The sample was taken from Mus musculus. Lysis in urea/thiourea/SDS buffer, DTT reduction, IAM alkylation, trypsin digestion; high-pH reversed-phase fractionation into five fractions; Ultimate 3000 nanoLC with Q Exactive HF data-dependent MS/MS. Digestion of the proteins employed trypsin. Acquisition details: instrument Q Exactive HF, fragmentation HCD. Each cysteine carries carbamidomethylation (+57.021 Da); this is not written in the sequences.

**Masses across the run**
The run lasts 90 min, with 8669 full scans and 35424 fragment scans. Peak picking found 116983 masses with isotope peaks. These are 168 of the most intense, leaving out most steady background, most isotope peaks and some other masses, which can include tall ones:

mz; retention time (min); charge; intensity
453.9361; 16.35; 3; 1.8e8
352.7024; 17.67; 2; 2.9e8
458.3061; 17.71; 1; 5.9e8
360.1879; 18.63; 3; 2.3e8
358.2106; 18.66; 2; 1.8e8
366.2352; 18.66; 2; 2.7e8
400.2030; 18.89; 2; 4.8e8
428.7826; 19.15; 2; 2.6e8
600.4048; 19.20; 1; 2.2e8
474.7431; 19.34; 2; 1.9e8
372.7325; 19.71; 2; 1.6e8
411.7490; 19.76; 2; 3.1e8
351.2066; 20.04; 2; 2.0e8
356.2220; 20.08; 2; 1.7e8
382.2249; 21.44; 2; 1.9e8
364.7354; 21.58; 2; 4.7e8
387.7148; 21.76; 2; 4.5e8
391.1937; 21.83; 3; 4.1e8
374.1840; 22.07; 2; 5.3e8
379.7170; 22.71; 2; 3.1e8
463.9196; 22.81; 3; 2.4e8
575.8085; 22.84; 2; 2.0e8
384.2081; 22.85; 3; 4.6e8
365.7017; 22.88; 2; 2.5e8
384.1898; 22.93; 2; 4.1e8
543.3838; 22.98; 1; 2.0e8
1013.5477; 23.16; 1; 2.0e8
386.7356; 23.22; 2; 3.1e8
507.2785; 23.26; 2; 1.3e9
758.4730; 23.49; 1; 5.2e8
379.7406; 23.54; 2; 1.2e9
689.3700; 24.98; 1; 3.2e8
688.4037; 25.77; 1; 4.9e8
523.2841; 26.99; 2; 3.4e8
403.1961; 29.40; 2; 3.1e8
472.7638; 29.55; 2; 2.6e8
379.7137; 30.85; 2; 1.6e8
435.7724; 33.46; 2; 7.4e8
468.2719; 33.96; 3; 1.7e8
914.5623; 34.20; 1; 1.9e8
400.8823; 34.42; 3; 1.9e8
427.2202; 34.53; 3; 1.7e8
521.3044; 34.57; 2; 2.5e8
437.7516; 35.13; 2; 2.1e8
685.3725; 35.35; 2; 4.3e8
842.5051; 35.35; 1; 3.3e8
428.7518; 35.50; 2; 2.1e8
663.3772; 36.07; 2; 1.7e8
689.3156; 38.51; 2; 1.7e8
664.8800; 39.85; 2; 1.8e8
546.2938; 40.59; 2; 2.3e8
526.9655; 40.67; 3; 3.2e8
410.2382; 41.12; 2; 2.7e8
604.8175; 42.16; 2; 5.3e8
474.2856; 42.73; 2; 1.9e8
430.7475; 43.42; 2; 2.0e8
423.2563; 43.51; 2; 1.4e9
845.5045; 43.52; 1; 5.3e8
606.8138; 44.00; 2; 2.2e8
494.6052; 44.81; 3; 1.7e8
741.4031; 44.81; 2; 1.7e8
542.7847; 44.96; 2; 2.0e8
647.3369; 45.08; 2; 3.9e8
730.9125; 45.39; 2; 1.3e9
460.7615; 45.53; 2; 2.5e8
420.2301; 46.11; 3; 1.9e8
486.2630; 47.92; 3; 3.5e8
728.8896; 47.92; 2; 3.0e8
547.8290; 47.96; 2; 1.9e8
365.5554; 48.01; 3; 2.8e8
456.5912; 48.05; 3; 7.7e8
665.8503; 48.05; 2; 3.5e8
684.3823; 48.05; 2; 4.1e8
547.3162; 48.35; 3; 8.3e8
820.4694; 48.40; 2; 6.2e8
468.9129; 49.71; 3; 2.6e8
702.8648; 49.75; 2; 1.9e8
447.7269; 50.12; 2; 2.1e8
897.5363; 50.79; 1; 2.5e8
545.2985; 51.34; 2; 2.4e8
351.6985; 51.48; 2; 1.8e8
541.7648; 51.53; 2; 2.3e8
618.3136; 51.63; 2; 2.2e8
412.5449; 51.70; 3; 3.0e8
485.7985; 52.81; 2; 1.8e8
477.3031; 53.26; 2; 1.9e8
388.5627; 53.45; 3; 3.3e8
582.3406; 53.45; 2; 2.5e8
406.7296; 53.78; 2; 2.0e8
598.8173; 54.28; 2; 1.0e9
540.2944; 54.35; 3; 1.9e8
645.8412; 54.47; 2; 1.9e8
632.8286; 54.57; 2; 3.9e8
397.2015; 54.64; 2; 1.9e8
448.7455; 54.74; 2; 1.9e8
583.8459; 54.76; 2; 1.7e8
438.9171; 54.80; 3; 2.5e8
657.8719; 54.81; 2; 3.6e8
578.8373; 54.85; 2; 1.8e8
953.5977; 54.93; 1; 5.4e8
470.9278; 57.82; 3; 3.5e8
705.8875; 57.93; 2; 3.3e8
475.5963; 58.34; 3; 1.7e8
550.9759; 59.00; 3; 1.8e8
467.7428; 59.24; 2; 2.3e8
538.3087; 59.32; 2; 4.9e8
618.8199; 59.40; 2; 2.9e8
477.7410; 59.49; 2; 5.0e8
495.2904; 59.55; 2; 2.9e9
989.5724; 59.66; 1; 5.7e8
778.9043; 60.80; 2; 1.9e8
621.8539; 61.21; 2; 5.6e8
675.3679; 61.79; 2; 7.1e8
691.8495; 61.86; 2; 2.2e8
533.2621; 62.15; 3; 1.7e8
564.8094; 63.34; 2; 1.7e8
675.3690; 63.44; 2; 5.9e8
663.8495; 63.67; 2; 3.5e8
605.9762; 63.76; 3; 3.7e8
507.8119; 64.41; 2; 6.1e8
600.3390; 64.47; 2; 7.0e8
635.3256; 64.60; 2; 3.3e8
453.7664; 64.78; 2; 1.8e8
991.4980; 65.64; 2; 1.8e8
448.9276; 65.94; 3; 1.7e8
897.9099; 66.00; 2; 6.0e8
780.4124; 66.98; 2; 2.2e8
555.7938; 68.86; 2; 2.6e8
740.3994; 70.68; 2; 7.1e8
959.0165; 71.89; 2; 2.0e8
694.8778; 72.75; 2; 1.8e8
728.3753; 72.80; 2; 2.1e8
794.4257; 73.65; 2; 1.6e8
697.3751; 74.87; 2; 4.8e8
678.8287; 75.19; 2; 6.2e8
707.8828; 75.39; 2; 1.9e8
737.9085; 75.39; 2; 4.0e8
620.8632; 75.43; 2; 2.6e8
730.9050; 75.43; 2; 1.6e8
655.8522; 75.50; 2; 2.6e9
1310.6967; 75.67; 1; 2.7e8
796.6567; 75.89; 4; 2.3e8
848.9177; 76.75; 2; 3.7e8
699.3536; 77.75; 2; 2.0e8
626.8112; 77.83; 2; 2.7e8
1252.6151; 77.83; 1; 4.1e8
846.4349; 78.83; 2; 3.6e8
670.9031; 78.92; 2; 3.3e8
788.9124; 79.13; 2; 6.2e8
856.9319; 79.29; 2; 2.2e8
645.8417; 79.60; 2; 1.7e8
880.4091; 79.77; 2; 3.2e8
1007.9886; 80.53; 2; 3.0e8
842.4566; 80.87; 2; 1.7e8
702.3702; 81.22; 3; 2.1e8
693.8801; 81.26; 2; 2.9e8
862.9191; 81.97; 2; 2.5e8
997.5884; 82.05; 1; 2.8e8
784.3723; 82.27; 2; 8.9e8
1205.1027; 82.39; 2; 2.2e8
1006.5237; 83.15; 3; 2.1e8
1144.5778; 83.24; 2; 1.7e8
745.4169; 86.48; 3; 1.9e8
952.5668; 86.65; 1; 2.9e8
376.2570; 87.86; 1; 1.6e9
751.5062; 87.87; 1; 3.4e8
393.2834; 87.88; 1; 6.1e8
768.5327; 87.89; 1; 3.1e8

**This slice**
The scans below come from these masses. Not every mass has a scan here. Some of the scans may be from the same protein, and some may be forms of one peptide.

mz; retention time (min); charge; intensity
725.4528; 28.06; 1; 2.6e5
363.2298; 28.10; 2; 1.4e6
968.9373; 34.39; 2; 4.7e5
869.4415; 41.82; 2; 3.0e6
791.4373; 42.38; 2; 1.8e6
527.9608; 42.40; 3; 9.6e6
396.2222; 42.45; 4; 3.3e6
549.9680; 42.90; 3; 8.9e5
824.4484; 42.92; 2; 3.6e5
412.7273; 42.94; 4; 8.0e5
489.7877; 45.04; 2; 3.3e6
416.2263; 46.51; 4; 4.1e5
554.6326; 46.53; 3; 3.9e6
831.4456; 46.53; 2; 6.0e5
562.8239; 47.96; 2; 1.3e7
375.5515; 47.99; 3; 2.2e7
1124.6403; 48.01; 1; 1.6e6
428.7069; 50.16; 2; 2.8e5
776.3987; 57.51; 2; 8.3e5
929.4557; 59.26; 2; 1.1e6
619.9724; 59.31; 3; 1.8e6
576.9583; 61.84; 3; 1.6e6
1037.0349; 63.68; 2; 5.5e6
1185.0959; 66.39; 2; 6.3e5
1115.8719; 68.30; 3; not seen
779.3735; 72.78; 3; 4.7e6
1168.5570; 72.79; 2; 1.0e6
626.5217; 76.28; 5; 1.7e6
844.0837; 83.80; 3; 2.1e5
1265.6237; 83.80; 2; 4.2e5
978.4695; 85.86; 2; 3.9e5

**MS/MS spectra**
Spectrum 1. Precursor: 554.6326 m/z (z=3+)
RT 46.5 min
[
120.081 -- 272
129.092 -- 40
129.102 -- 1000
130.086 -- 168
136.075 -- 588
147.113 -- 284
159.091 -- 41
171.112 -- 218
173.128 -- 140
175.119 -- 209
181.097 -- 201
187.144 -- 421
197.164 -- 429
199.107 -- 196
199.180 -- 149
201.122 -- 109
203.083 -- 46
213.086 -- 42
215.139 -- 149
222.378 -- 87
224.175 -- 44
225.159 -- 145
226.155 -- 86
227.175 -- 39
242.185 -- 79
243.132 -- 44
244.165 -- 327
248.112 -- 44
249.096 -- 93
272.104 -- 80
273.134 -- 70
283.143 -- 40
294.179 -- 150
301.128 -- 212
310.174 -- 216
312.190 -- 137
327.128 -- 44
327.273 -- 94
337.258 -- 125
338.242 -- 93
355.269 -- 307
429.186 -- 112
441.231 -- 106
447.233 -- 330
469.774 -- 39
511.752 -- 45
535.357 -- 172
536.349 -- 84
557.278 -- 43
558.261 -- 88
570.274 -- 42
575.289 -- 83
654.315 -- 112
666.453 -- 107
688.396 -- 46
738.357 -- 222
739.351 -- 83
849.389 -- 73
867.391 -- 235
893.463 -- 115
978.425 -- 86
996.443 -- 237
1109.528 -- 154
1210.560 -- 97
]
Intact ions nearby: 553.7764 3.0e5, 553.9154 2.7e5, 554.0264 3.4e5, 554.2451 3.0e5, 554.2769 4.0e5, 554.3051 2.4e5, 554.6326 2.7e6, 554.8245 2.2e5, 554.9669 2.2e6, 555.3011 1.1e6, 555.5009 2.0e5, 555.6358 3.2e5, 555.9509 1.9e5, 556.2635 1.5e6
Peak identities:
m/z 147.113: y1 +K
m/z 310.174: y2 +Y
m/z 447.233: y3 +H
m/z 575.289: y4 +Q
m/z 738.357: y5 +Y
m/z 867.391: y6 +E
m/z 996.443: y7 +E
m/z 1109.528: y8 +L
m/z 1210.560: y9 +T
m/z 654.315: y10^2+ +P
m/z 242.185: b2 +KI
m/z 355.269: b3 +I
m/z 666.453: b6 +PTL
m/z 129.102: y1-H2O
m/z 130.086: y1-NH3
m/z 557.278: y4-H2O
m/z 558.261: y4-NH3
m/z 849.389: y6-H2O
m/z 978.425: y7-H2O
m/z 224.175: b2-H2O
m/z 225.159: b2-NH3
m/z 337.258: b3-H2O
m/z 338.242: b3-NH3
m/z 535.357: b5-H2O
m/z 536.349: b5-NH3
m/z 327.273: a3
m/z 171.112: PT-CO internal
m/z 181.097: PT-H2O internal
m/z 187.144: TL-CO internal
m/z 199.107: PT internal
m/z 199.180: II-CO internal
m/z 215.139: TL internal
m/z 227.175: II internal
m/z 243.132: LE internal
m/z 273.134: HY-CO internal
m/z 294.179: IPT-H2O internal
m/z 301.128: HY internal
m/z 312.190: IPT internal
m/z 429.186: YQH internal
m/z 441.231: PTLE internal
m/z 570.274: PTLEE internal
m/z 136.075: immonium Y
Shortlist:
1. KIIPTLEEYQHYK | 99%
Protein: a variant or close relative of Heterogeneous nuclear ribonucleoprotein K (Hnrnpk, P61979)

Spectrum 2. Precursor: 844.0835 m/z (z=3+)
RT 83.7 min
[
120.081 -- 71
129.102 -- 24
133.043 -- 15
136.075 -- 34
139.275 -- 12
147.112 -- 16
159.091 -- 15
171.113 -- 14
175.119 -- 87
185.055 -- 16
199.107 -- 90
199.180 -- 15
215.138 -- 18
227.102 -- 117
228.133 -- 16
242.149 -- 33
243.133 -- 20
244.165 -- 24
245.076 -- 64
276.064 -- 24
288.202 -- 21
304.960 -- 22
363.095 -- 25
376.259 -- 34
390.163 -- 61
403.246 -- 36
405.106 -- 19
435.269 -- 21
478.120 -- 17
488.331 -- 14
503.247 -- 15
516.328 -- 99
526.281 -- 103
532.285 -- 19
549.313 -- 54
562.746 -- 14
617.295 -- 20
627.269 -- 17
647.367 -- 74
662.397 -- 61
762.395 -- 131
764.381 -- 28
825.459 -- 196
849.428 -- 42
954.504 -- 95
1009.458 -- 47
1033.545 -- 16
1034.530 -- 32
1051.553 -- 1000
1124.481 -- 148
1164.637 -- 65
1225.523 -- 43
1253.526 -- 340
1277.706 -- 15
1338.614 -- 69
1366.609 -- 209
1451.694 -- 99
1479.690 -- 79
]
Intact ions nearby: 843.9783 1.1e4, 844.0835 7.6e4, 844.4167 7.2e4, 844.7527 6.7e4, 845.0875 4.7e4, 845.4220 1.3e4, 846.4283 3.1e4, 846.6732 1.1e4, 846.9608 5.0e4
Peak identities:
m/z 175.119: y1 +R
m/z 288.202: y2 +I
m/z 435.269: y3 +F
m/z 549.313: y4 +N
m/z 662.397: y5 +L
m/z 825.459: y6 +Y
m/z 954.504: y7 +E
m/z 1051.553: y8 +P
m/z 526.281: y8^2+
m/z 1164.637: y9 +I
m/z 403.246: b3 +RVF
m/z 516.328: b4 +I
m/z 647.367: b5 +M
m/z 762.395: b6 +D
m/z 849.428: b7 +S
m/z 1009.458: b8 +C
m/z 1124.481: b9 +D
m/z 562.746: b9^2+
m/z 1253.526: b10 +E
m/z 627.269: b10^2+
m/z 1366.609: b11 +L
m/z 1479.690: b12 +I
m/z 532.285: y4-NH3
m/z 1033.545: y8-H2O
m/z 1034.530: y8-NH3
m/z 120.081: b2-NH3^2+
m/z 488.331: a4
m/z 1225.523: a10
m/z 1338.614: a11
m/z 1451.694: a12
m/z 199.107: PE-CO internal
m/z 215.138: EL-CO internal
m/z 227.102: PE internal
m/z 228.133: LN internal
m/z 243.133: EL internal
m/z 245.076: DE internal
m/z 276.064: CD internal
m/z 363.095: DSC internal
m/z 390.163: PEY internal
m/z 405.106: CDE internal
m/z 478.120: DSCD internal
m/z 503.247: IPEY internal
m/z 617.295: PEYLN internal
m/z 133.043: immonium C(cam)
m/z 136.075: immonium Y
Shortlist:
1. RVFIMDSCDELIPEYLNFIR | 99%
Protein: Heat shock protein HSP 90-beta (Hsp90ab1, P11499)

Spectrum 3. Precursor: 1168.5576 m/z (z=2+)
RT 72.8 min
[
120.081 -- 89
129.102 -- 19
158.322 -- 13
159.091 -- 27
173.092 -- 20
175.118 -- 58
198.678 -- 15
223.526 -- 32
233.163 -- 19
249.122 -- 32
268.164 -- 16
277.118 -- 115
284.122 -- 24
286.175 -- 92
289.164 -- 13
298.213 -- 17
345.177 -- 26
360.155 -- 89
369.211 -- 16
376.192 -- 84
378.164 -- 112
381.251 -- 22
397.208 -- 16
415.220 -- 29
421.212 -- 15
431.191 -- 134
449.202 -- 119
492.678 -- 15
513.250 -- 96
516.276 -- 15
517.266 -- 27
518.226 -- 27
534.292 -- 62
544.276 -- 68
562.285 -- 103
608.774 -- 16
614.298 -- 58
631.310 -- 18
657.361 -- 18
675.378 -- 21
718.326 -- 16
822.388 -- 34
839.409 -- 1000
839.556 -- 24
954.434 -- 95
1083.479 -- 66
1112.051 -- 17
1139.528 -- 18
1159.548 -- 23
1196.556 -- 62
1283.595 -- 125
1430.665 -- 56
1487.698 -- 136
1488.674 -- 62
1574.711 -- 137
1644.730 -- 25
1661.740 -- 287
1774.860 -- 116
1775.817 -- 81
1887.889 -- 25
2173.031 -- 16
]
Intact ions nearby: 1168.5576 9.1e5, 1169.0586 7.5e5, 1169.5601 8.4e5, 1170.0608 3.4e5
Peak identities:
m/z 175.118: y1 +R
m/z 289.164: y2 +N
m/z 376.192: y3 +S
m/z 513.250: y4 +H
m/z 614.298: y5 +T
m/z 839.409: y7 +PQ
m/z 954.434: y8 +D
m/z 1083.479: y9 +E
m/z 1196.556: y10 +L
m/z 1283.595: y11 +S
m/z 1430.665: y12 +F
m/z 1487.698: y13 +G
m/z 1574.711: y14 +S
m/z 1661.740: y15 +S
m/z 1887.889: y17 +LL
m/z 277.118: b2 +FE
m/z 378.164: b3 +T
m/z 449.202: b4 +A
m/z 562.285: b5 +L
m/z 675.378: b6 +L
m/z 822.388: y7-NH3
m/z 1644.730: y15-NH3
m/z 360.155: b3-H2O
m/z 431.191: b4-H2O
m/z 544.276: b5-H2O
m/z 657.361: b6-H2O
m/z 249.122: a2
m/z 534.292: a5
m/z 1159.548: precursor-H2O^2+
m/z 173.092: TA internal
m/z 268.164: TAL-H2O internal
m/z 286.175: TAL internal
m/z 298.213: ALL internal
m/z 345.177: LSSG internal
m/z 415.220: ETAL internal
m/z 120.081: immonium F
Shortlist:
1. FETALLSSGFSLEDPQTHSNR | 99%
Protein: Heat shock protein HSP 90-beta (Hsp90ab1, P11499)

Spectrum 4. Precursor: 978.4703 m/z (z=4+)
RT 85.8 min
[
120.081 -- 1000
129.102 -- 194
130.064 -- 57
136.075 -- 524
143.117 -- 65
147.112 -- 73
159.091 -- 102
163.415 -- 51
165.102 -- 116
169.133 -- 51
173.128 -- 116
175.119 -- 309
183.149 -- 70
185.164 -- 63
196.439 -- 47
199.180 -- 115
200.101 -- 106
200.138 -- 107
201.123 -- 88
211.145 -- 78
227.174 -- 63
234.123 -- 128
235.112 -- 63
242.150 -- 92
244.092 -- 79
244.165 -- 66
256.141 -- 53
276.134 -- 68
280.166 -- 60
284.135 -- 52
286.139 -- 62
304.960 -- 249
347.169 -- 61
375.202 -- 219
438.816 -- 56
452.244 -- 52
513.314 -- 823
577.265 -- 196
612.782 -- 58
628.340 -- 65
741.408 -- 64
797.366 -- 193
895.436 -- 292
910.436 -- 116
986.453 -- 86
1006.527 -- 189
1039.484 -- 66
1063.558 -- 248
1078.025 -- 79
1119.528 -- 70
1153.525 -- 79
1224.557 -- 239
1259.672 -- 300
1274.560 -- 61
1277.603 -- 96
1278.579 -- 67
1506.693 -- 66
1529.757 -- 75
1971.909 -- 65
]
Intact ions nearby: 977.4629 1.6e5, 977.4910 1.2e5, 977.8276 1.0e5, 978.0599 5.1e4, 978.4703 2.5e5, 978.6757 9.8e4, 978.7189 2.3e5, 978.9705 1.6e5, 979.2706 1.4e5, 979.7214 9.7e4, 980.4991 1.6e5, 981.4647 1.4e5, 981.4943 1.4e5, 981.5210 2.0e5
Peak identities:
m/z 175.119: y1 +R
m/z 513.314: y4 +PIQ
m/z 628.340: y5 +D
m/z 741.408: y6 +L
m/z 1006.527: y8 +HQ
m/z 1063.558: y9 +G
m/z 1259.672: y11 +PV
m/z 895.436: y15^2+
m/z 797.366: b7
m/z 910.436: b8 +L
m/z 1153.525: b10 +QD
m/z 577.265: b10^2+
m/z 1224.557: b11 +A
m/z 612.782: b11^2+
m/z 200.138: a2
m/z 173.128: SL-CO internal
m/z 183.149: PI-CO internal
m/z 199.180: LL-CO internal
m/z 201.123: SL internal
m/z 211.145: PI internal
m/z 227.174: LL internal
m/z 242.150: LQ internal
m/z 244.092: QD internal
m/z 120.081: immonium F
m/z 136.075: immonium Y
m/z 159.091: immonium W
Shortlist:
1. NLAHTEMLQDAFSLLAYSDPWSCPVGHQLDPIQR selected as M+1 | 90%
Protein: Ran-binding protein 10 (Ranbp10, Q6VN19)

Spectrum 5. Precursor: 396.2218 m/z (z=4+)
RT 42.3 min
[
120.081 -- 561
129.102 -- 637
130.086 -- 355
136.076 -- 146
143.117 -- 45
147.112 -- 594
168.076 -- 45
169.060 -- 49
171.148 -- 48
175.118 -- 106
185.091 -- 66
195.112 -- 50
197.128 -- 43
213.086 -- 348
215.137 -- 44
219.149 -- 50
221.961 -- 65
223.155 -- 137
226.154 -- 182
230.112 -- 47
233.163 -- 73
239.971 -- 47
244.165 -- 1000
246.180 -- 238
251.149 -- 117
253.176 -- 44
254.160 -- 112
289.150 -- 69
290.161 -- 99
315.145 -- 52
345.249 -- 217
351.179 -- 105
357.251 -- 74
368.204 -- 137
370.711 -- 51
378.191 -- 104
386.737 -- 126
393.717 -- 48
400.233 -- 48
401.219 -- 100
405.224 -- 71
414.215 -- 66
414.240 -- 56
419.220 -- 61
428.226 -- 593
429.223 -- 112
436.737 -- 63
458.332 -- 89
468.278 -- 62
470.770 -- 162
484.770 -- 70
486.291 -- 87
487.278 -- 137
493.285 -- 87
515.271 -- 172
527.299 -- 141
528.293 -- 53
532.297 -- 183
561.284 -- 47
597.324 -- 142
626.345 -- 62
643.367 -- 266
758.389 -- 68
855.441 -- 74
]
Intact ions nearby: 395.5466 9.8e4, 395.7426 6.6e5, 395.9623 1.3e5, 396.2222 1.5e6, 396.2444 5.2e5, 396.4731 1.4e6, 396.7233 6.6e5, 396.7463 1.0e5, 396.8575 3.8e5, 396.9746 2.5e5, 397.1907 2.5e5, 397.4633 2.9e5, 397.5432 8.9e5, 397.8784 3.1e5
Peak identities:
m/z 147.112: y1 +K
m/z 244.165: y2 +P
m/z 357.251: y3 +I
m/z 486.291: y4 +E
m/z 254.160: b2 +RP
m/z 368.204: b3 +N
m/z 515.271: b4 +F
m/z 643.367: b5 +K
m/z 370.711: b6^2+ +P
m/z 855.441: b7 +D
m/z 428.226: b7^2+
m/z 484.770: b8^2+ +I
m/z 129.102: y1-H2O
m/z 130.086: y1-NH3
m/z 226.154: y2-H2O
m/z 468.278: y4-H2O
m/z 597.324: y5-NH3
m/z 351.179: b3-NH3
m/z 626.345: b5-NH3
m/z 419.220: b7-H2O^2+
m/z 487.278: a4
m/z 185.091: PD-CO internal
m/z 213.086: PD internal
m/z 120.081: immonium F
Shortlist:
1. RPNFKPDIQEIPK | 99%
Protein: Wings apart-like protein homolog (Wapl, Q65Z40)

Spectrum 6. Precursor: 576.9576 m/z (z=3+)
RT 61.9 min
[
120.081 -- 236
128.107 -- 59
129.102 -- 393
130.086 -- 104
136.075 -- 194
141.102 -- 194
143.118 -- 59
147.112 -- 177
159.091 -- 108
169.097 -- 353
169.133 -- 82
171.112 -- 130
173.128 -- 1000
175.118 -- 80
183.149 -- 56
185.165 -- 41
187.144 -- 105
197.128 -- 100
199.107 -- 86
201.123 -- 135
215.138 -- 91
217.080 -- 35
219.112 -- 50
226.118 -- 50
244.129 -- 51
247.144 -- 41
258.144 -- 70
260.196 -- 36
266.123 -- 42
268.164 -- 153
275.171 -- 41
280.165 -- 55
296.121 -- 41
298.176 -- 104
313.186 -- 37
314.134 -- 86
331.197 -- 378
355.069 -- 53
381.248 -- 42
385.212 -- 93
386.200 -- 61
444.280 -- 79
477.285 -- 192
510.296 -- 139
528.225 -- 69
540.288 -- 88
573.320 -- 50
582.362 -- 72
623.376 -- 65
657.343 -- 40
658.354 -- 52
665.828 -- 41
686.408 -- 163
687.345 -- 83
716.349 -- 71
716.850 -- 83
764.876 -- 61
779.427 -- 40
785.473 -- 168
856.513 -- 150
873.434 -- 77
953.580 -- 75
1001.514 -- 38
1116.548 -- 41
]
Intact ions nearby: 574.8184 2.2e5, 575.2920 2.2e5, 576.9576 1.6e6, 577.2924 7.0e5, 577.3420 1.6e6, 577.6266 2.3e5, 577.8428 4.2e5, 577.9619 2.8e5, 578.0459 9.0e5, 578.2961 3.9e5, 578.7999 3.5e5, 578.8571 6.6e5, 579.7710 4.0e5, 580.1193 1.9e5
Peak identities:
m/z 147.112: y1 +K
m/z 275.171: y2 +Q
m/z 540.288: y4 +HQ
m/z 687.345: y5 +F
m/z 873.434: y6 +W
m/z 1001.514: y7 +K
m/z 1116.548: y8 +D
m/z 665.828: y10^2+ +DV
m/z 716.349: y11^2+ +T
m/z 764.876: y12^2+ +P
m/z 201.123: b2 +SL
m/z 298.176: b3 +P
m/z 129.102: y1-H2O
m/z 130.086: y1-NH3
m/z 258.144: y2-NH3
m/z 386.200: y3-NH3
m/z 280.165: b3-H2O
m/z 173.128: a2
m/z 296.121: PTD-H2O internal
m/z 314.134: PTD internal
m/z 528.225: PTDVD internal
m/z 120.081: immonium F
m/z 159.091: immonium W
m/z 716.850: y11^2+ M+1
Shortlist:
1. SLPTDVDKWFHQQK | 99%
Protein: Inorganic pyrophosphatase (Ppa1, Q9D819)

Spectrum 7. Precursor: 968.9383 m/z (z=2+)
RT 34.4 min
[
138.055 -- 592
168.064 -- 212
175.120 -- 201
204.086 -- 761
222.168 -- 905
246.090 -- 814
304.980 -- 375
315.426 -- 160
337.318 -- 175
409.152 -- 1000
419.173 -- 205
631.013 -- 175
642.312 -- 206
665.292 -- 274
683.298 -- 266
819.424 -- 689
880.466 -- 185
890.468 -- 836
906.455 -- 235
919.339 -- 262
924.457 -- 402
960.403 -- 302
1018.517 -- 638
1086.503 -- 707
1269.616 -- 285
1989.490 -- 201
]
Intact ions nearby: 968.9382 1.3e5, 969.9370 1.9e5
Peak identities:
m/z 175.120: y1 +R
m/z 819.424: y9
m/z 890.468: y10 +A
m/z 1018.517: y11 +Q
m/z 1269.616: y13 +NH
m/z 246.090: b2 +MN
m/z 409.152: b3 +Y
m/z 919.339: b7
m/z 960.403: precursor-NH3^2+
Shortlist:
1. MNYMQNHQAGASAASLSR | 90%
Protein: Chromodomain-helicase-DNA-binding protein 8 (Chd8, Q09XV5)

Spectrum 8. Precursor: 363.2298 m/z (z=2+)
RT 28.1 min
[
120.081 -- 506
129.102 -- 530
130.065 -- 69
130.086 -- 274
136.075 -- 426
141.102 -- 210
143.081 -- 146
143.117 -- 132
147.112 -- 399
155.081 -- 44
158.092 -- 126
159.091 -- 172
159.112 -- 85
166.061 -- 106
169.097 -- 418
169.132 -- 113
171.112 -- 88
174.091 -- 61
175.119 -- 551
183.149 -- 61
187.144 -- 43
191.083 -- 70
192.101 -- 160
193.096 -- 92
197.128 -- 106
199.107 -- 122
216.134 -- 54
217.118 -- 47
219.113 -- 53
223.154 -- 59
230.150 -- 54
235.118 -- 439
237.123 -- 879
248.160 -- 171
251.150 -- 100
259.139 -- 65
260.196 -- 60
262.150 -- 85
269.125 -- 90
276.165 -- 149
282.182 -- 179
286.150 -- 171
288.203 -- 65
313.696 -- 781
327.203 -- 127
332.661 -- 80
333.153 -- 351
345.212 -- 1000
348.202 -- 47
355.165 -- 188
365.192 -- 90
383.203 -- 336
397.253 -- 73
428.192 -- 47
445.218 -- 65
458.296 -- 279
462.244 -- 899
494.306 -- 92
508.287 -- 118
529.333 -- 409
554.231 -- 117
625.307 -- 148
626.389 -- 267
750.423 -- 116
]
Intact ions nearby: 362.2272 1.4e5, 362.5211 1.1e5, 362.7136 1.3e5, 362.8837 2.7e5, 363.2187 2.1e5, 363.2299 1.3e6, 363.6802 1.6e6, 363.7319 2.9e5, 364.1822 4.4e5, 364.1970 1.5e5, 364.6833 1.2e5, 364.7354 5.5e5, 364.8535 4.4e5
Peak identities:
m/z 147.112: y1 +K
m/z 248.160: y2 +T
m/z 345.212: y3 +P
m/z 458.296: y4 +L
m/z 529.333: y5 +A
m/z 626.389: y6 +P
m/z 313.696: y6^2+
m/z 197.128: b2 +VP
m/z 129.102: y1-H2O
m/z 130.086: y1-NH3
m/z 230.150: y2-H2O
m/z 327.203: y3-H2O
m/z 169.132: a2
m/z 282.182: PAL internal
Shortlist:
1. VPALPTK | 99%
Protein: G2/mitotic-specific cyclin-B2 (Ccnb2, P30276)

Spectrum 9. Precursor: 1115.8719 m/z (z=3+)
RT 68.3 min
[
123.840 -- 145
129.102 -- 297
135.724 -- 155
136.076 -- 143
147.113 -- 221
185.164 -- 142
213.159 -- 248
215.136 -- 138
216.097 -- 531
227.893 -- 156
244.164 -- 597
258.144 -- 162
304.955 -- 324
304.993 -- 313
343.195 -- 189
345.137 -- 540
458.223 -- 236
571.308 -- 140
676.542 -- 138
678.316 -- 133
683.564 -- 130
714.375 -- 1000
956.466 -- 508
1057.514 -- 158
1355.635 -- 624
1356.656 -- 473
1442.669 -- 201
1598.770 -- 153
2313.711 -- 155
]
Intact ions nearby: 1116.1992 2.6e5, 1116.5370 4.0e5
Peak identities:
m/z 147.113: y1 +K
m/z 244.164: y2 +P
m/z 714.375: y7
m/z 956.466: y10 +GGQ
m/z 1057.514: y11 +T
m/z 1355.635: y14 +PSN
m/z 678.316: y14^2+
m/z 1442.669: y15 +S
m/z 1598.770: y17 +GV
m/z 216.097: b2 +SQ
m/z 345.137: b3 +E
m/z 458.223: b4 +I
m/z 571.308: b5 +L
m/z 129.102: y1-H2O
m/z 258.144: VSA internal
Shortlist:
1. SQEILSQGNPFMGVSATGVSPSNTGGQPSQSAPK | 90%
Protein: Chromodomain-helicase-DNA-binding protein 8 (Chd8, Q09XV5)

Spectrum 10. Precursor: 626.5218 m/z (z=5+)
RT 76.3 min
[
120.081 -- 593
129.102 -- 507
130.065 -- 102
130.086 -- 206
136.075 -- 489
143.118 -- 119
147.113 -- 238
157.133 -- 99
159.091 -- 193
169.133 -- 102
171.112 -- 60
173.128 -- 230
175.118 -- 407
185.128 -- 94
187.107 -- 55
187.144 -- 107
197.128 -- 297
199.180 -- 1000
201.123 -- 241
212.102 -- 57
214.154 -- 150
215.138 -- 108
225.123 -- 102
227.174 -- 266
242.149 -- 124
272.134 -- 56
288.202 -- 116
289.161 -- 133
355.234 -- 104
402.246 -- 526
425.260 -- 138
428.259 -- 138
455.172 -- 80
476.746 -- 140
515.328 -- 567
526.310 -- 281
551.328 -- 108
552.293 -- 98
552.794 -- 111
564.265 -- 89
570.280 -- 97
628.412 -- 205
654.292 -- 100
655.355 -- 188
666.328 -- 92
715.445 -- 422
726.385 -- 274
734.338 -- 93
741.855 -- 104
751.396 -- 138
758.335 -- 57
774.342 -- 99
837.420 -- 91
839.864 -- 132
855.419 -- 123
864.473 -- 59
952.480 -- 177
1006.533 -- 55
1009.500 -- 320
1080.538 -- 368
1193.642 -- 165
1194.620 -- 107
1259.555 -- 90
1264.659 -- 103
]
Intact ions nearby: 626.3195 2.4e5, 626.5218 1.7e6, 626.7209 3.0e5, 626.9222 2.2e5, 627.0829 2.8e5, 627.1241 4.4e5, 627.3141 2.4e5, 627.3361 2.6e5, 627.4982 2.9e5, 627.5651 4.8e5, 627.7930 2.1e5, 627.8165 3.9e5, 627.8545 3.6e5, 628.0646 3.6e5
Peak identities:
m/z 175.118: y1 +R
m/z 288.202: y2 +L
m/z 425.260: y3 +H
m/z 526.310: y4 +T
m/z 655.355: y5 +E
m/z 726.385: y6 +A
m/z 952.480: y8 +PE
m/z 476.746: y8^2+
m/z 1009.500: y9 +G
m/z 1080.538: y10 +A
m/z 1264.659: y12 +AL
m/z 227.174: b2 +LI
m/z 355.234: b3 +Q
m/z 837.420: y7-H2O
m/z 199.180: a2
m/z 157.133: AL-CO internal
m/z 173.128: VT-CO internal
m/z 185.128: AL internal
m/z 201.123: VT internal
m/z 212.102: PN internal
m/z 214.154: IQ-CO internal
m/z 242.149: IQ internal
m/z 120.081: immonium F
m/z 136.075: immonium Y
Shortlist:
1. LIQLDDVTYHGFPNLHALAGPEAETHLR selected as M+1 | 95%
Protein: N-glycosylase/DNA lyase (Ogg1, O08760)

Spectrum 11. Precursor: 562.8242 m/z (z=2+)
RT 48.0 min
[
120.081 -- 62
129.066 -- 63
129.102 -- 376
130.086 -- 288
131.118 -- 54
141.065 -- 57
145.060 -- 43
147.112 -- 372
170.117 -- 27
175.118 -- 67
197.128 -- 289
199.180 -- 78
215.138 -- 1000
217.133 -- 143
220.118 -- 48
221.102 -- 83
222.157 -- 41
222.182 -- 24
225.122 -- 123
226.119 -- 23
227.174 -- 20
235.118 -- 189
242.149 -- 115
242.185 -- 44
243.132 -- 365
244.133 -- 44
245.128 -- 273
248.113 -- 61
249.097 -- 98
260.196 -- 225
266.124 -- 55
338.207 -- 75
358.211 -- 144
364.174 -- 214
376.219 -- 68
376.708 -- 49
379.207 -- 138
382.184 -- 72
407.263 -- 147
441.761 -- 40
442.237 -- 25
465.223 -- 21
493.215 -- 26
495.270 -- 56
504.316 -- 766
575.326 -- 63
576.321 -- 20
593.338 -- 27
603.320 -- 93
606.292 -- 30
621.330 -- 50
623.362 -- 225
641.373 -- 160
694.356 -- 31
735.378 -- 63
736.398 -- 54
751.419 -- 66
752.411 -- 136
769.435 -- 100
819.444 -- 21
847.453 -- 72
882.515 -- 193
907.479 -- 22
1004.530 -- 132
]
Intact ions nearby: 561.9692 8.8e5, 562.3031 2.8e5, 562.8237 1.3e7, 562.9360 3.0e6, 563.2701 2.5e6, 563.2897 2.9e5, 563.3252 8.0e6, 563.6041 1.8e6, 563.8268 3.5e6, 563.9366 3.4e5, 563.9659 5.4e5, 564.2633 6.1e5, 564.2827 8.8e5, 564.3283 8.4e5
Peak identities:
m/z 147.112: y1 +K
m/z 260.196: y2 +L
m/z 407.263: y3 +F
m/z 504.316: y4 +P
m/z 641.373: y5 +H
m/z 769.435: y6 +Q
m/z 882.515: y7 +L
m/z 441.761: y7^2+
m/z 243.132: b2 +EL
m/z 621.330: b5 +LQH
m/z 129.102: y1-H2O
m/z 130.086: y1-NH3
m/z 242.185: y2-H2O
m/z 752.411: y6-NH3
m/z 376.708: y6-NH3^2+
m/z 225.122: b2-H2O
m/z 338.207: b3-H2O
m/z 603.320: b5-H2O
m/z 215.138: a2
m/z 593.338: a5
m/z 199.180: LL-CO internal
m/z 217.133: PF-CO internal
m/z 227.174: LL internal
m/z 235.118: HP internal
m/z 242.149: LQ internal
m/z 245.128: PF internal
m/z 266.124: QH internal
m/z 358.211: PFL internal
m/z 379.207: LQH internal
m/z 382.184: HPF internal
m/z 495.270: HPFL internal
m/z 120.081: immonium F
Shortlist:
1. ELLQHPFLK | 99%
Protein: Serine/threonine-protein kinase PAK 2 (Pak2, Q8CIN4) (or a close relative)

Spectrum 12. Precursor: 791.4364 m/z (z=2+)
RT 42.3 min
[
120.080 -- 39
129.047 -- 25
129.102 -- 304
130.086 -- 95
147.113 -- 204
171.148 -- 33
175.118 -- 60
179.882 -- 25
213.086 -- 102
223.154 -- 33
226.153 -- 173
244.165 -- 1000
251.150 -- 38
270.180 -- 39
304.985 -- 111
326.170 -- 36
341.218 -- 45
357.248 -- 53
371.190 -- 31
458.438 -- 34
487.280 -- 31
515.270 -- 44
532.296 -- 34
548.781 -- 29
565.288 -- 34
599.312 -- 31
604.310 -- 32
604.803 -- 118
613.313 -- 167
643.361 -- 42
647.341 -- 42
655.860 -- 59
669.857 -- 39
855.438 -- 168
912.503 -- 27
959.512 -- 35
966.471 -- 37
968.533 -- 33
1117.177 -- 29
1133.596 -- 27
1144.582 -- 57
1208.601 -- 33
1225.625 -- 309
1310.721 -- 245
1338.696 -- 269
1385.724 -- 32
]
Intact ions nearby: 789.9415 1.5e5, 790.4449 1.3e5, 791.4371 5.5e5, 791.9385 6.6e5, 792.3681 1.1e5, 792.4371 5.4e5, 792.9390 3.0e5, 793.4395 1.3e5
The same neutral mass as scan 5, in a different charge state and at about the same time. The peaks in common include that scan's b4, b5, b7, y1, y2 and y3.
Peak identities:
m/z 147.113: y1 +K
m/z 244.165: y2 +P
m/z 357.248: y3 +I
m/z 515.270: b4
m/z 643.361: b5 +K
m/z 855.438: b7 +PD
m/z 968.533: b8 +I
m/z 1225.625: b10 +QE
m/z 613.313: b10^2+
m/z 1338.696: b11 +I
m/z 669.857: b11^2+
m/z 129.102: y1-H2O
m/z 130.086: y1-NH3
m/z 226.153: y2-H2O
m/z 1310.721: y11-H2O
m/z 655.860: y11-H2O^2+
m/z 1208.601: b10-NH3
m/z 604.310: b10-H2O^2+
m/z 604.803: b10-NH3^2+
m/z 213.086: PD internal
m/z 326.170: PDI internal
m/z 371.190: IQE internal
m/z 120.080: immonium F
Shortlist:
1. RPNFKPDIQEIPK | 99%
Protein: Wings apart-like protein homolog (Wapl, Q65Z40)
Another precursor seems to contribute: VVAAVSHELITSTTR [z=2] - y1 175.118, b3 270.180, b4 341.218, y5 565.288, y10 1144.582, y13 1385.724

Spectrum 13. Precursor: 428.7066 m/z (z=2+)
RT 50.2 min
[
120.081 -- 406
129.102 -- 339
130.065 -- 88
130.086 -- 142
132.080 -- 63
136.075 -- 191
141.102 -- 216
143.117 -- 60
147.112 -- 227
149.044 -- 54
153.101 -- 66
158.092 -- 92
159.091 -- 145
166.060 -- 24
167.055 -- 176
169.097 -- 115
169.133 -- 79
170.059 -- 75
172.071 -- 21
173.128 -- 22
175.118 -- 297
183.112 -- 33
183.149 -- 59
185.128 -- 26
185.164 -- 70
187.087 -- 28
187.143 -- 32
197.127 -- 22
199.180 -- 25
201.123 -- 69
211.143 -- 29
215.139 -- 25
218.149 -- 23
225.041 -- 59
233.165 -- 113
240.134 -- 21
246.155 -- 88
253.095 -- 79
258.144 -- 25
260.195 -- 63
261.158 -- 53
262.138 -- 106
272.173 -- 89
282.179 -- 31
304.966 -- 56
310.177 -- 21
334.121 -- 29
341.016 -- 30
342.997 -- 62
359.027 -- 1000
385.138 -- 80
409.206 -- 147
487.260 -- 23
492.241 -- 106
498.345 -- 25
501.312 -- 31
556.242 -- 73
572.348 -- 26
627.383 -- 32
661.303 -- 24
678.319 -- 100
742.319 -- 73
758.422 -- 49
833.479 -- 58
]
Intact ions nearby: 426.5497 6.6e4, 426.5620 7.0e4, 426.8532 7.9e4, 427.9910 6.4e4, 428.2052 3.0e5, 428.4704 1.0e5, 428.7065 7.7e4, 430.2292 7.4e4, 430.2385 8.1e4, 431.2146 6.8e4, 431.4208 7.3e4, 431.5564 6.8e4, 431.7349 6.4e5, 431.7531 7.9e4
Peak identities: no assignments
Shortlist: unassigned

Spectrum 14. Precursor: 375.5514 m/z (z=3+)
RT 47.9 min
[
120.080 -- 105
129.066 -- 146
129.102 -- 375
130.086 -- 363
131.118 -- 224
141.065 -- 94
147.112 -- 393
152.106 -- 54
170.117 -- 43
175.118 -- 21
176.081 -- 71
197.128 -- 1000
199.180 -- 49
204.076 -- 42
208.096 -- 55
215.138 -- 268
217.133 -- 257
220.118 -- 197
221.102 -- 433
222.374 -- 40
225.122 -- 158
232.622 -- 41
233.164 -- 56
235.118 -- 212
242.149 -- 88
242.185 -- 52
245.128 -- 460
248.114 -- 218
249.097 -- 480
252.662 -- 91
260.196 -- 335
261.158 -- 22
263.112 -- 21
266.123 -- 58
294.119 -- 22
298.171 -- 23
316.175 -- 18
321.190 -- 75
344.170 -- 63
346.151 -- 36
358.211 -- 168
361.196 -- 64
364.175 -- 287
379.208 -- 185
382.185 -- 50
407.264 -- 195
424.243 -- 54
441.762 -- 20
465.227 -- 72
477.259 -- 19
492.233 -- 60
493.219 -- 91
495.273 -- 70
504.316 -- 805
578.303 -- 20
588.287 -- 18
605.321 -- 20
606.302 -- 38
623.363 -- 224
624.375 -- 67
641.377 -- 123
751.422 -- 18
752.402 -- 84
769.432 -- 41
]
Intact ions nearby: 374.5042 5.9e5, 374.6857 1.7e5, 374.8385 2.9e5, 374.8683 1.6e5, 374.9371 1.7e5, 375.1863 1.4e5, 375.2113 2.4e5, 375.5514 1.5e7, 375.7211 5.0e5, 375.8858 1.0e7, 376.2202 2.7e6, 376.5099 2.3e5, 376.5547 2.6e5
The same neutral mass as scan 11, at another charge and at about the same time. The peaks in common include scan 11's y1, y2, y3, y4, y5, y6 and y7^2+.
Peak identities:
m/z 147.112: y1 +K
m/z 260.196: y2 +L
m/z 407.264: y3 +F
m/z 504.316: y4 +P
m/z 252.662: y4^2+
m/z 641.377: y5 +H
m/z 321.190: y5^2+
m/z 769.432: y6 +Q
m/z 441.762: y7^2+ +L
m/z 129.102: y1-H2O
m/z 130.086: y1-NH3
m/z 242.185: y2-H2O
m/z 752.402: y6-NH3
m/z 225.122: b2-H2O
m/z 215.138: a2
m/z 358.211: PFL internal
m/z 379.208: LQH internal
m/z 382.185: HPF internal
m/z 495.273: HPFL internal
m/z 120.080: immonium F
Shortlist:
1. ELLQHPFLK | 99%
Protein: Serine/threonine-protein kinase PAK 2 (Pak2, Q8CIN4) (or a close relative)

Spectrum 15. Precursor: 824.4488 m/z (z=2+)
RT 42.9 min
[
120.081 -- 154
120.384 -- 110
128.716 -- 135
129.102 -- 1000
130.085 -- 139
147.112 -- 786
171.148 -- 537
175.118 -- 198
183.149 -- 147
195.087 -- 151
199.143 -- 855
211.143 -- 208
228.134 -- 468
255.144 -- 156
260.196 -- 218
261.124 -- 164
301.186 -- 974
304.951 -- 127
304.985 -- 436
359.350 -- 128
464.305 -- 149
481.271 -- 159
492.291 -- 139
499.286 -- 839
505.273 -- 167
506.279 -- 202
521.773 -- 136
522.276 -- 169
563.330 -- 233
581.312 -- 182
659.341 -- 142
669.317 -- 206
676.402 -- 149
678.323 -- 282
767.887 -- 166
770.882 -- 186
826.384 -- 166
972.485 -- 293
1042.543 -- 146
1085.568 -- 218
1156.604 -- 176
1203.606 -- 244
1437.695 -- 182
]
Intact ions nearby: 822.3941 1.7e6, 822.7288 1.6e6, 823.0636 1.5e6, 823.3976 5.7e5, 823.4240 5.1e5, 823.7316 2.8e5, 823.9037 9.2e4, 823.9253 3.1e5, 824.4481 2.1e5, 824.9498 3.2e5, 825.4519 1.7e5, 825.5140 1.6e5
Peak identities:
m/z 147.112: y1 +K
m/z 260.196: y2 +L
m/z 972.485: y8
m/z 1085.568: y9 +L
m/z 1156.604: y10 +A
m/z 199.143: b2 +VV
m/z 492.291: b5 +VGH
m/z 563.330: b6 +A
m/z 1042.543: b10
m/z 521.773: b10^2+
m/z 659.341: b12^2+ +FQ
m/z 129.102: y1-H2O
m/z 130.085: y1-NH3
m/z 171.148: a2
m/z 120.081: immonium F
m/z 522.276: b10^2+ M+1
Shortlist:
1. VVVGHALHNDFQALK | 99%
Protein: Apoptosis-enhancing nuclease (Aen, Q9CZI9)

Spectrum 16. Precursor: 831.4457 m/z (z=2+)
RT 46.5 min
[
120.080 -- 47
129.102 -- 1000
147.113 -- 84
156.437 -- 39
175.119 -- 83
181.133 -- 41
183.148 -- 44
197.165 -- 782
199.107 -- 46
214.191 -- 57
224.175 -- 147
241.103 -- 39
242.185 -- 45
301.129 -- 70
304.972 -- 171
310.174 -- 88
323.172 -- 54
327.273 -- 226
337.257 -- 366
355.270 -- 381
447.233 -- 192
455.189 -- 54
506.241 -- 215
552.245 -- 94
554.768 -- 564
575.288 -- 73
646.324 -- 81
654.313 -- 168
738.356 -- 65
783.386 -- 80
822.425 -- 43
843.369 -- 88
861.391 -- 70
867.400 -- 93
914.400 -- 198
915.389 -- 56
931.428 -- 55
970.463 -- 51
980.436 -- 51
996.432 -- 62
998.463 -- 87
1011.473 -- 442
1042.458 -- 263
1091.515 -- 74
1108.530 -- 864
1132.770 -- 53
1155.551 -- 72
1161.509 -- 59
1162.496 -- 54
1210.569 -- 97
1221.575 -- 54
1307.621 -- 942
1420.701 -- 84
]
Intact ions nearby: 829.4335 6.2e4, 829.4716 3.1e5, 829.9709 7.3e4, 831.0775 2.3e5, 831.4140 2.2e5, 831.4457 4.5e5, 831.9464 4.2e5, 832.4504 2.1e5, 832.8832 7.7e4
Same neutral mass as scan 1, at another charge and at about the same time. The peaks in common include scan 1's y2, y3, y4, y5, y6, y7, y9 and y10^2+.
Peak identities:
m/z 147.113: y1 +K
m/z 310.174: y2 +Y
m/z 447.233: y3 +H
m/z 575.288: y4 +Q
m/z 738.356: y5 +Y
m/z 867.400: y6 +E
m/z 996.432: y7 +E
m/z 1210.569: y9 +TL
m/z 1307.621: y10 +P
m/z 654.313: y10^2+
m/z 1420.701: y11 +I
m/z 242.185: b2 +KI
m/z 355.270: b3 +I
m/z 129.102: y1-H2O
m/z 1091.515: y8-H2O
m/z 224.175: b2-H2O
m/z 337.257: b3-H2O
m/z 214.191: a2
m/z 327.273: a3
Shortlist:
1. KIIPTLEEYQHYK | 99%
Protein: a variant or close relative of Heterogeneous nuclear ribonucleoprotein K (Hnrnpk, P61979)

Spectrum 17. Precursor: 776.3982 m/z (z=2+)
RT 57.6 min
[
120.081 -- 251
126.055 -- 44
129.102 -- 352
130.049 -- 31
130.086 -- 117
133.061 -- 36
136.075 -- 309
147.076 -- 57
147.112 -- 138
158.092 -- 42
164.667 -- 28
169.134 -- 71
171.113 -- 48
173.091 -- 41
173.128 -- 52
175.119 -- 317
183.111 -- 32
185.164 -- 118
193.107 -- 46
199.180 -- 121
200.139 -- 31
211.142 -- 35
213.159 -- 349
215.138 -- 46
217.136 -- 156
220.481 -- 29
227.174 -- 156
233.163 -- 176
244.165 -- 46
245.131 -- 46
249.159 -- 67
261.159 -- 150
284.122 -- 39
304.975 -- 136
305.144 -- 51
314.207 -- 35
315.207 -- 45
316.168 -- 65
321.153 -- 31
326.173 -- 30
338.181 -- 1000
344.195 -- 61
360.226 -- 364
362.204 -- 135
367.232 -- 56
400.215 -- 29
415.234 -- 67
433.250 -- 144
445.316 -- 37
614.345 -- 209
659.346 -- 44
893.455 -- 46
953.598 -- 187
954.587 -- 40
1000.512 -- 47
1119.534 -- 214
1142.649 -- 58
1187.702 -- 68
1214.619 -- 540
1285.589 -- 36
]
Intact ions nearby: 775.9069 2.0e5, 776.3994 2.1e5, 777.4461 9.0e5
Peak identities:
m/z 175.119: y1 +R
m/z 338.181: y2 +Y
m/z 893.455: y7
m/z 1119.534: y9 +PE
m/z 433.250: b3 +YIR
m/z 659.346: b5 +PE
m/z 1000.512: b8 +MPI
m/z 1214.619: b10 +VD
m/z 158.092: y1-NH3
m/z 321.153: y2-NH3
m/z 249.159: a2
m/z 136.075: immonium Y
Shortlist:
1. YIRPEMPIVDYR | 90%
Protein: Apoptosis-enhancing nuclease (Aen, Q9CZI9)

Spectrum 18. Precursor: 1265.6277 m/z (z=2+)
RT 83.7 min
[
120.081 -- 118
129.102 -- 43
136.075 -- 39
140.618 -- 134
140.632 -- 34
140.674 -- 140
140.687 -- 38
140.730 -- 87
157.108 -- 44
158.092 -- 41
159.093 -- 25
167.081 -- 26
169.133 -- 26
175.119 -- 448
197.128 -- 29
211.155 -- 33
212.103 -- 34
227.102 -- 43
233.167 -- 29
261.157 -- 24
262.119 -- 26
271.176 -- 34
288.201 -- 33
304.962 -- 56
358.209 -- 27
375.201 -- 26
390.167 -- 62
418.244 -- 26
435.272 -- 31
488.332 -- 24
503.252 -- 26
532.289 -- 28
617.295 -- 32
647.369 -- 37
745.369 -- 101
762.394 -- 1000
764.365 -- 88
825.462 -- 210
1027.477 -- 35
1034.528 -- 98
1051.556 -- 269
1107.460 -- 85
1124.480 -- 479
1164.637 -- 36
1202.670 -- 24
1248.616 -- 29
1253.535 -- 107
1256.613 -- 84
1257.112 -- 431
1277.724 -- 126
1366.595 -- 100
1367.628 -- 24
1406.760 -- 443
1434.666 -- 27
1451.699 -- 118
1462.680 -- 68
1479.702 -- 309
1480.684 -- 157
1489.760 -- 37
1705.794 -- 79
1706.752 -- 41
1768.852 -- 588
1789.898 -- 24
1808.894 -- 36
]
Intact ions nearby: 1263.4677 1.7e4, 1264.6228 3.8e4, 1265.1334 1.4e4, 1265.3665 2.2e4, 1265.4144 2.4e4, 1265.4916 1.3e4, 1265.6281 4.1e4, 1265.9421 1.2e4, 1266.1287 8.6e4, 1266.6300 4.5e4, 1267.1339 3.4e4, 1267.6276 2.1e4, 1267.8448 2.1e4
Same neutral mass as scan 2, in a different charge state and at about the same time. Recurring here: that scan's b11, b12, y1, y2, y3, y6, y8 and y9.
Peak identities:
m/z 175.119: y1 +R
m/z 288.201: y2 +I
m/z 435.272: y3 +F
m/z 825.462: y6 +YLN
m/z 1051.556: y8 +PE
m/z 1164.637: y9 +I
m/z 1277.724: y10 +L
m/z 1406.760: y11 +E
m/z 1768.852: y14 +SCD
m/z 647.369: b5
m/z 762.394: b6 +D
m/z 1124.480: b9 +SCD
m/z 1253.535: b10 +E
m/z 1366.595: b11 +L
m/z 1479.702: b12 +I
m/z 1705.794: b14 +PE
m/z 157.108: y1-H2O
m/z 158.092: y1-NH3
m/z 271.176: y2-NH3
m/z 418.244: y3-NH3
m/z 532.289: y4-NH3
m/z 1034.528: y8-NH3
m/z 745.369: b6-NH3
m/z 1107.460: b9-NH3
m/z 1462.680: b12-NH3
m/z 1451.699: a12
m/z 1256.613: precursor-H2O^2+
m/z 1257.112: precursor-NH3^2+
m/z 227.102: PE internal
m/z 233.167: FI-CO internal
m/z 261.157: FI internal
m/z 262.119: NF internal
m/z 375.201: LNF internal
m/z 390.167: PEY internal
m/z 503.252: IPEY internal
m/z 617.295: PEYLN internal
m/z 764.365: PEYLNF internal
m/z 120.081: immonium F
m/z 136.075: immonium Y
Shortlist:
1. RVFIMDSCDELIPEYLNFIR | 90%
Protein: Heat shock protein HSP 90-beta (Hsp90ab1, P11499)

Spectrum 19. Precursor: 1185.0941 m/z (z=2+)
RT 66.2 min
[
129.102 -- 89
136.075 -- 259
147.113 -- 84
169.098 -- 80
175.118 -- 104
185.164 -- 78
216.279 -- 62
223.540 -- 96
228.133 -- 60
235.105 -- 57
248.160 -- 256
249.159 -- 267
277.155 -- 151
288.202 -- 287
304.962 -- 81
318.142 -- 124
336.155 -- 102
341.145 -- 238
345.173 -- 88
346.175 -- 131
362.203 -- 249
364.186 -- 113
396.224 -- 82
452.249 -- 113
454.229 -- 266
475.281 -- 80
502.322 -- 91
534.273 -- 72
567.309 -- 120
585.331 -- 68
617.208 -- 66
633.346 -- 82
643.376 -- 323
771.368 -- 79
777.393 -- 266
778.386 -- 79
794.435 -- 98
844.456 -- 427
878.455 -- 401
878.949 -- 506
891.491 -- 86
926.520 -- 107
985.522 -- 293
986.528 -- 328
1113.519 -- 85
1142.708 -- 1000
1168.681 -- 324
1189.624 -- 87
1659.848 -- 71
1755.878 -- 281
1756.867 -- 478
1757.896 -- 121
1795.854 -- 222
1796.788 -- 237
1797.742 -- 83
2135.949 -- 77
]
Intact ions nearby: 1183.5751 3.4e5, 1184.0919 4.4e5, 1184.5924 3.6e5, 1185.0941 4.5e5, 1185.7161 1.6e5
Peak identities:
m/z 147.113: y1 +K
m/z 248.160: y2 +T
m/z 362.203: y3 +N
m/z 475.281: y4 +L
m/z 643.376: y6 +PA
m/z 985.522: y10
m/z 1189.624: y12 +GF
m/z 1755.878: y17
m/z 878.455: y17^2+
m/z 277.155: b2 +YL
m/z 364.186: b3 +S
m/z 129.102: y1-H2O
m/z 345.173: y3-NH3
m/z 346.175: b3-H2O
m/z 249.159: a2
m/z 318.142: SFT-H2O internal
m/z 336.155: SFT internal
m/z 396.224: PALN internal
m/z 452.249: PPEK internal
m/z 136.075: immonium Y
m/z 986.528: y10 M+1
m/z 1756.867: y17 M+1
Shortlist:
1. YLSFTPPEKDGFPSGTPALNTK selected as M+2 | 90%
Protein: Serine/threonine-protein kinase PAK 2 (Pak2, Q8CIN4)

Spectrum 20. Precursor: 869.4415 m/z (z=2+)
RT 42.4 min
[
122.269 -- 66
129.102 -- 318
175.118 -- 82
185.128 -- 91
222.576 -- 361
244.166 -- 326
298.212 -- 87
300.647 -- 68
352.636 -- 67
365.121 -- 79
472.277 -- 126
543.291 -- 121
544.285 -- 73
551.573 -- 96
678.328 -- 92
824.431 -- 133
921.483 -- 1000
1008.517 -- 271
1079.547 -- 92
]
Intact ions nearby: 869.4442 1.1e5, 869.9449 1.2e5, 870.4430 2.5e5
Peak identities:
m/z 244.166: y2 +PK
m/z 543.291: y5 +PAM
m/z 824.431: y8 +PPS
m/z 921.483: y9 +P
m/z 1008.517: y10 +S
m/z 1079.547: y11 +A
m/z 185.128: b2 +AL
m/z 129.102: y1-H2O
Shortlist:
1. ALSSGGSVASPPPSPAMPK | 90%
Protein: GRB10-interacting GYF protein 1 (Gigyf1, Q99MR1)

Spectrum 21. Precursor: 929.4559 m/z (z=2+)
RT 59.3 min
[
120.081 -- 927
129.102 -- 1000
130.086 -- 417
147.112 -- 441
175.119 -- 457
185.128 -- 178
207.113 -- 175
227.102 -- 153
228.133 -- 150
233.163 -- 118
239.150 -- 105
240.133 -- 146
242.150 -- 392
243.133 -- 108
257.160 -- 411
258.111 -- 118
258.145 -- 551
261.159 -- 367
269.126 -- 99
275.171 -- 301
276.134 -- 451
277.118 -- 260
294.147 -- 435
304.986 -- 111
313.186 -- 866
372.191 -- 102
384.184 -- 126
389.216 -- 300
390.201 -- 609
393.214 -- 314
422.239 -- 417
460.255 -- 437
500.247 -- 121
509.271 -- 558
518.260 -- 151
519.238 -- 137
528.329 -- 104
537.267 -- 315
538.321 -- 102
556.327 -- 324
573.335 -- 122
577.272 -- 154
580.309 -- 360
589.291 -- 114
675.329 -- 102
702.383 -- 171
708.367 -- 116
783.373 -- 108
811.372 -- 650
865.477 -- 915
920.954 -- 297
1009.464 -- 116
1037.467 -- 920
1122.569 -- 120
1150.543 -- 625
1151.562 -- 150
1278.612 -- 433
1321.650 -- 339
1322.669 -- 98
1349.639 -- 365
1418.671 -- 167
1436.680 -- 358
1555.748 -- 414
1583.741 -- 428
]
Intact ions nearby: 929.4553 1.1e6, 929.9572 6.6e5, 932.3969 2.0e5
Peak identities:
m/z 147.112: y1 +K
m/z 275.171: y2 +Q
m/z 422.239: y3 +F
m/z 509.271: y4 +S
m/z 580.309: y5 +A
m/z 708.367: y6 +Q
m/z 577.272: b5
m/z 811.372: b7 +FS
m/z 1037.467: b9 +PE
m/z 519.238: b9^2+
m/z 1150.543: b10 +L
m/z 1278.612: b11 +Q
m/z 1349.639: b12 +A
m/z 675.329: b12^2+
m/z 1436.680: b13 +S
m/z 1583.741: b14 +F
m/z 129.102: y1-H2O
m/z 130.086: y1-NH3
m/z 257.160: y2-H2O
m/z 258.145: y2-NH3
m/z 1418.671: b13-H2O
m/z 783.373: b14-H2O^2+
m/z 1321.650: a12
m/z 1555.748: a14
m/z 920.954: precursor-NH3^2+
m/z 227.102: PE internal
m/z 242.150: LQ internal
m/z 243.133: EL internal
m/z 276.134: FQ internal
m/z 277.118: EF internal
m/z 313.186: LQA internal
m/z 120.081: immonium F
Shortlist:
1. RFGSEFSPELQASFQK | 99%
Protein: Hemoglobin fetal subunit beta (P02081, Bos taurus) (or a close relative), a common contaminant

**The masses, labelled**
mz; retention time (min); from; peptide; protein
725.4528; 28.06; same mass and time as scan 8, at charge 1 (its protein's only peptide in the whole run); VPALPTK; Ccnb2 (rests on one peptide)
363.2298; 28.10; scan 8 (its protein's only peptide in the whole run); VPALPTK; Ccnb2 (rests on one peptide)
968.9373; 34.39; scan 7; MNYMQNHQAGASAASLSR; Chd8
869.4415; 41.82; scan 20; ALSSGGSVASPPPSPAMPK; Gigyf1
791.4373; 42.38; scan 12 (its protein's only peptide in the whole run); RPNFKPDIQEIPK; Wapl (rests on one peptide)
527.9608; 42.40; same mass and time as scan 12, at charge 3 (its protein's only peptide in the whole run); RPNFKPDIQEIPK; Wapl (rests on one peptide)
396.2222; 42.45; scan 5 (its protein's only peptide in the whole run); RPNFKPDIQEIPK; Wapl (rests on one peptide)
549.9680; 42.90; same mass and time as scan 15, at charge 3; VVVGHALHNDFQALK; Aen
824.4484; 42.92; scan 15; VVVGHALHNDFQALK; Aen
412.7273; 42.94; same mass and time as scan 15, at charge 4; VVVGHALHNDFQALK; Aen
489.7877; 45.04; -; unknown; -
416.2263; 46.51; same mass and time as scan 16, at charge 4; KIIPTLEEYQHYK; a variant or close relative of Hnrnpk
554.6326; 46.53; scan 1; KIIPTLEEYQHYK; a variant or close relative of Hnrnpk
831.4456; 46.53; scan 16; KIIPTLEEYQHYK; a variant or close relative of Hnrnpk
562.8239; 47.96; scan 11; ELLQHPFLK; Pak2 (or a close relative)
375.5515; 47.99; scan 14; ELLQHPFLK; Pak2 (or a close relative)
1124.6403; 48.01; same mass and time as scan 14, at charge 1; ELLQHPFLK; Pak2 (or a close relative)
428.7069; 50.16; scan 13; unknown; -
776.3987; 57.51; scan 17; YIRPEMPIVDYR; Aen
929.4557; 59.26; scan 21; RFGSEFSPELQASFQK; Hemoglobin fetal subunit beta (P02081) of Bos taurus (or a close relative), a contaminant
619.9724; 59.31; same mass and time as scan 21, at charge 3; RFGSEFSPELQASFQK; Hemoglobin fetal subunit beta (P02081) of Bos taurus (or a close relative), a contaminant
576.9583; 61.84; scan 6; SLPTDVDKWFHQQK; Ppa1
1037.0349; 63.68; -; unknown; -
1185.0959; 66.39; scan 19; YLSFTPPEKDGFPSGTPALNTK selected as M+2; Pak2
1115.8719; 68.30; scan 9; SQEILSQGNPFMGVSATGVSPSNTGGQPSQSAPK; Chd8
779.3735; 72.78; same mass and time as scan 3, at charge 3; FETALLSSGFSLEDPQTHSNR; Hsp90ab1
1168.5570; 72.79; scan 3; FETALLSSGFSLEDPQTHSNR; Hsp90ab1
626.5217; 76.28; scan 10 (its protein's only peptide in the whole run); LIQLDDVTYHGFPNLHALAGPEAETHLR selected as M+1; Ogg1 (rests on one peptide)
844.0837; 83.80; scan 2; RVFIMDSCDELIPEYLNFIR; Hsp90ab1
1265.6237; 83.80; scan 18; RVFIMDSCDELIPEYLNFIR; Hsp90ab1
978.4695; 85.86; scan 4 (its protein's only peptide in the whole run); NLAHTEMLQDAFSLLAYSDPWSCPVGHQLDPIQR selected as M+1; Ranbp10 (rests on one peptide)

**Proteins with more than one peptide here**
- Scans 2, 3 and 18: 2 peptides of Heat shock protein HSP 90-beta (Hsp90ab1, P11499). These scans cover residues 359-378 and 659-679 of its 724 residues.
- Scans 7 and 9: 2 peptides of Chromodomain-helicase-DNA-binding protein 8 (Chd8, Q09XV5). These scans cover residues 125-158 and 1964-1981 of its 2582 residues.
- Scans 11, 14 and 19: 2 peptides of Serine/threonine-protein kinase PAK 2 (Pak2, Q8CIN4). These scans cover residues 139-160 and 493-501 of its 524 residues. 1 of the peptides could also come from a close relative.
- Scans 15 and 17: 2 peptides of Apoptosis-enhancing nuclease (Aen, Q9CZI9). These scans cover residues 145-156 and 188-202 of its 336 residues.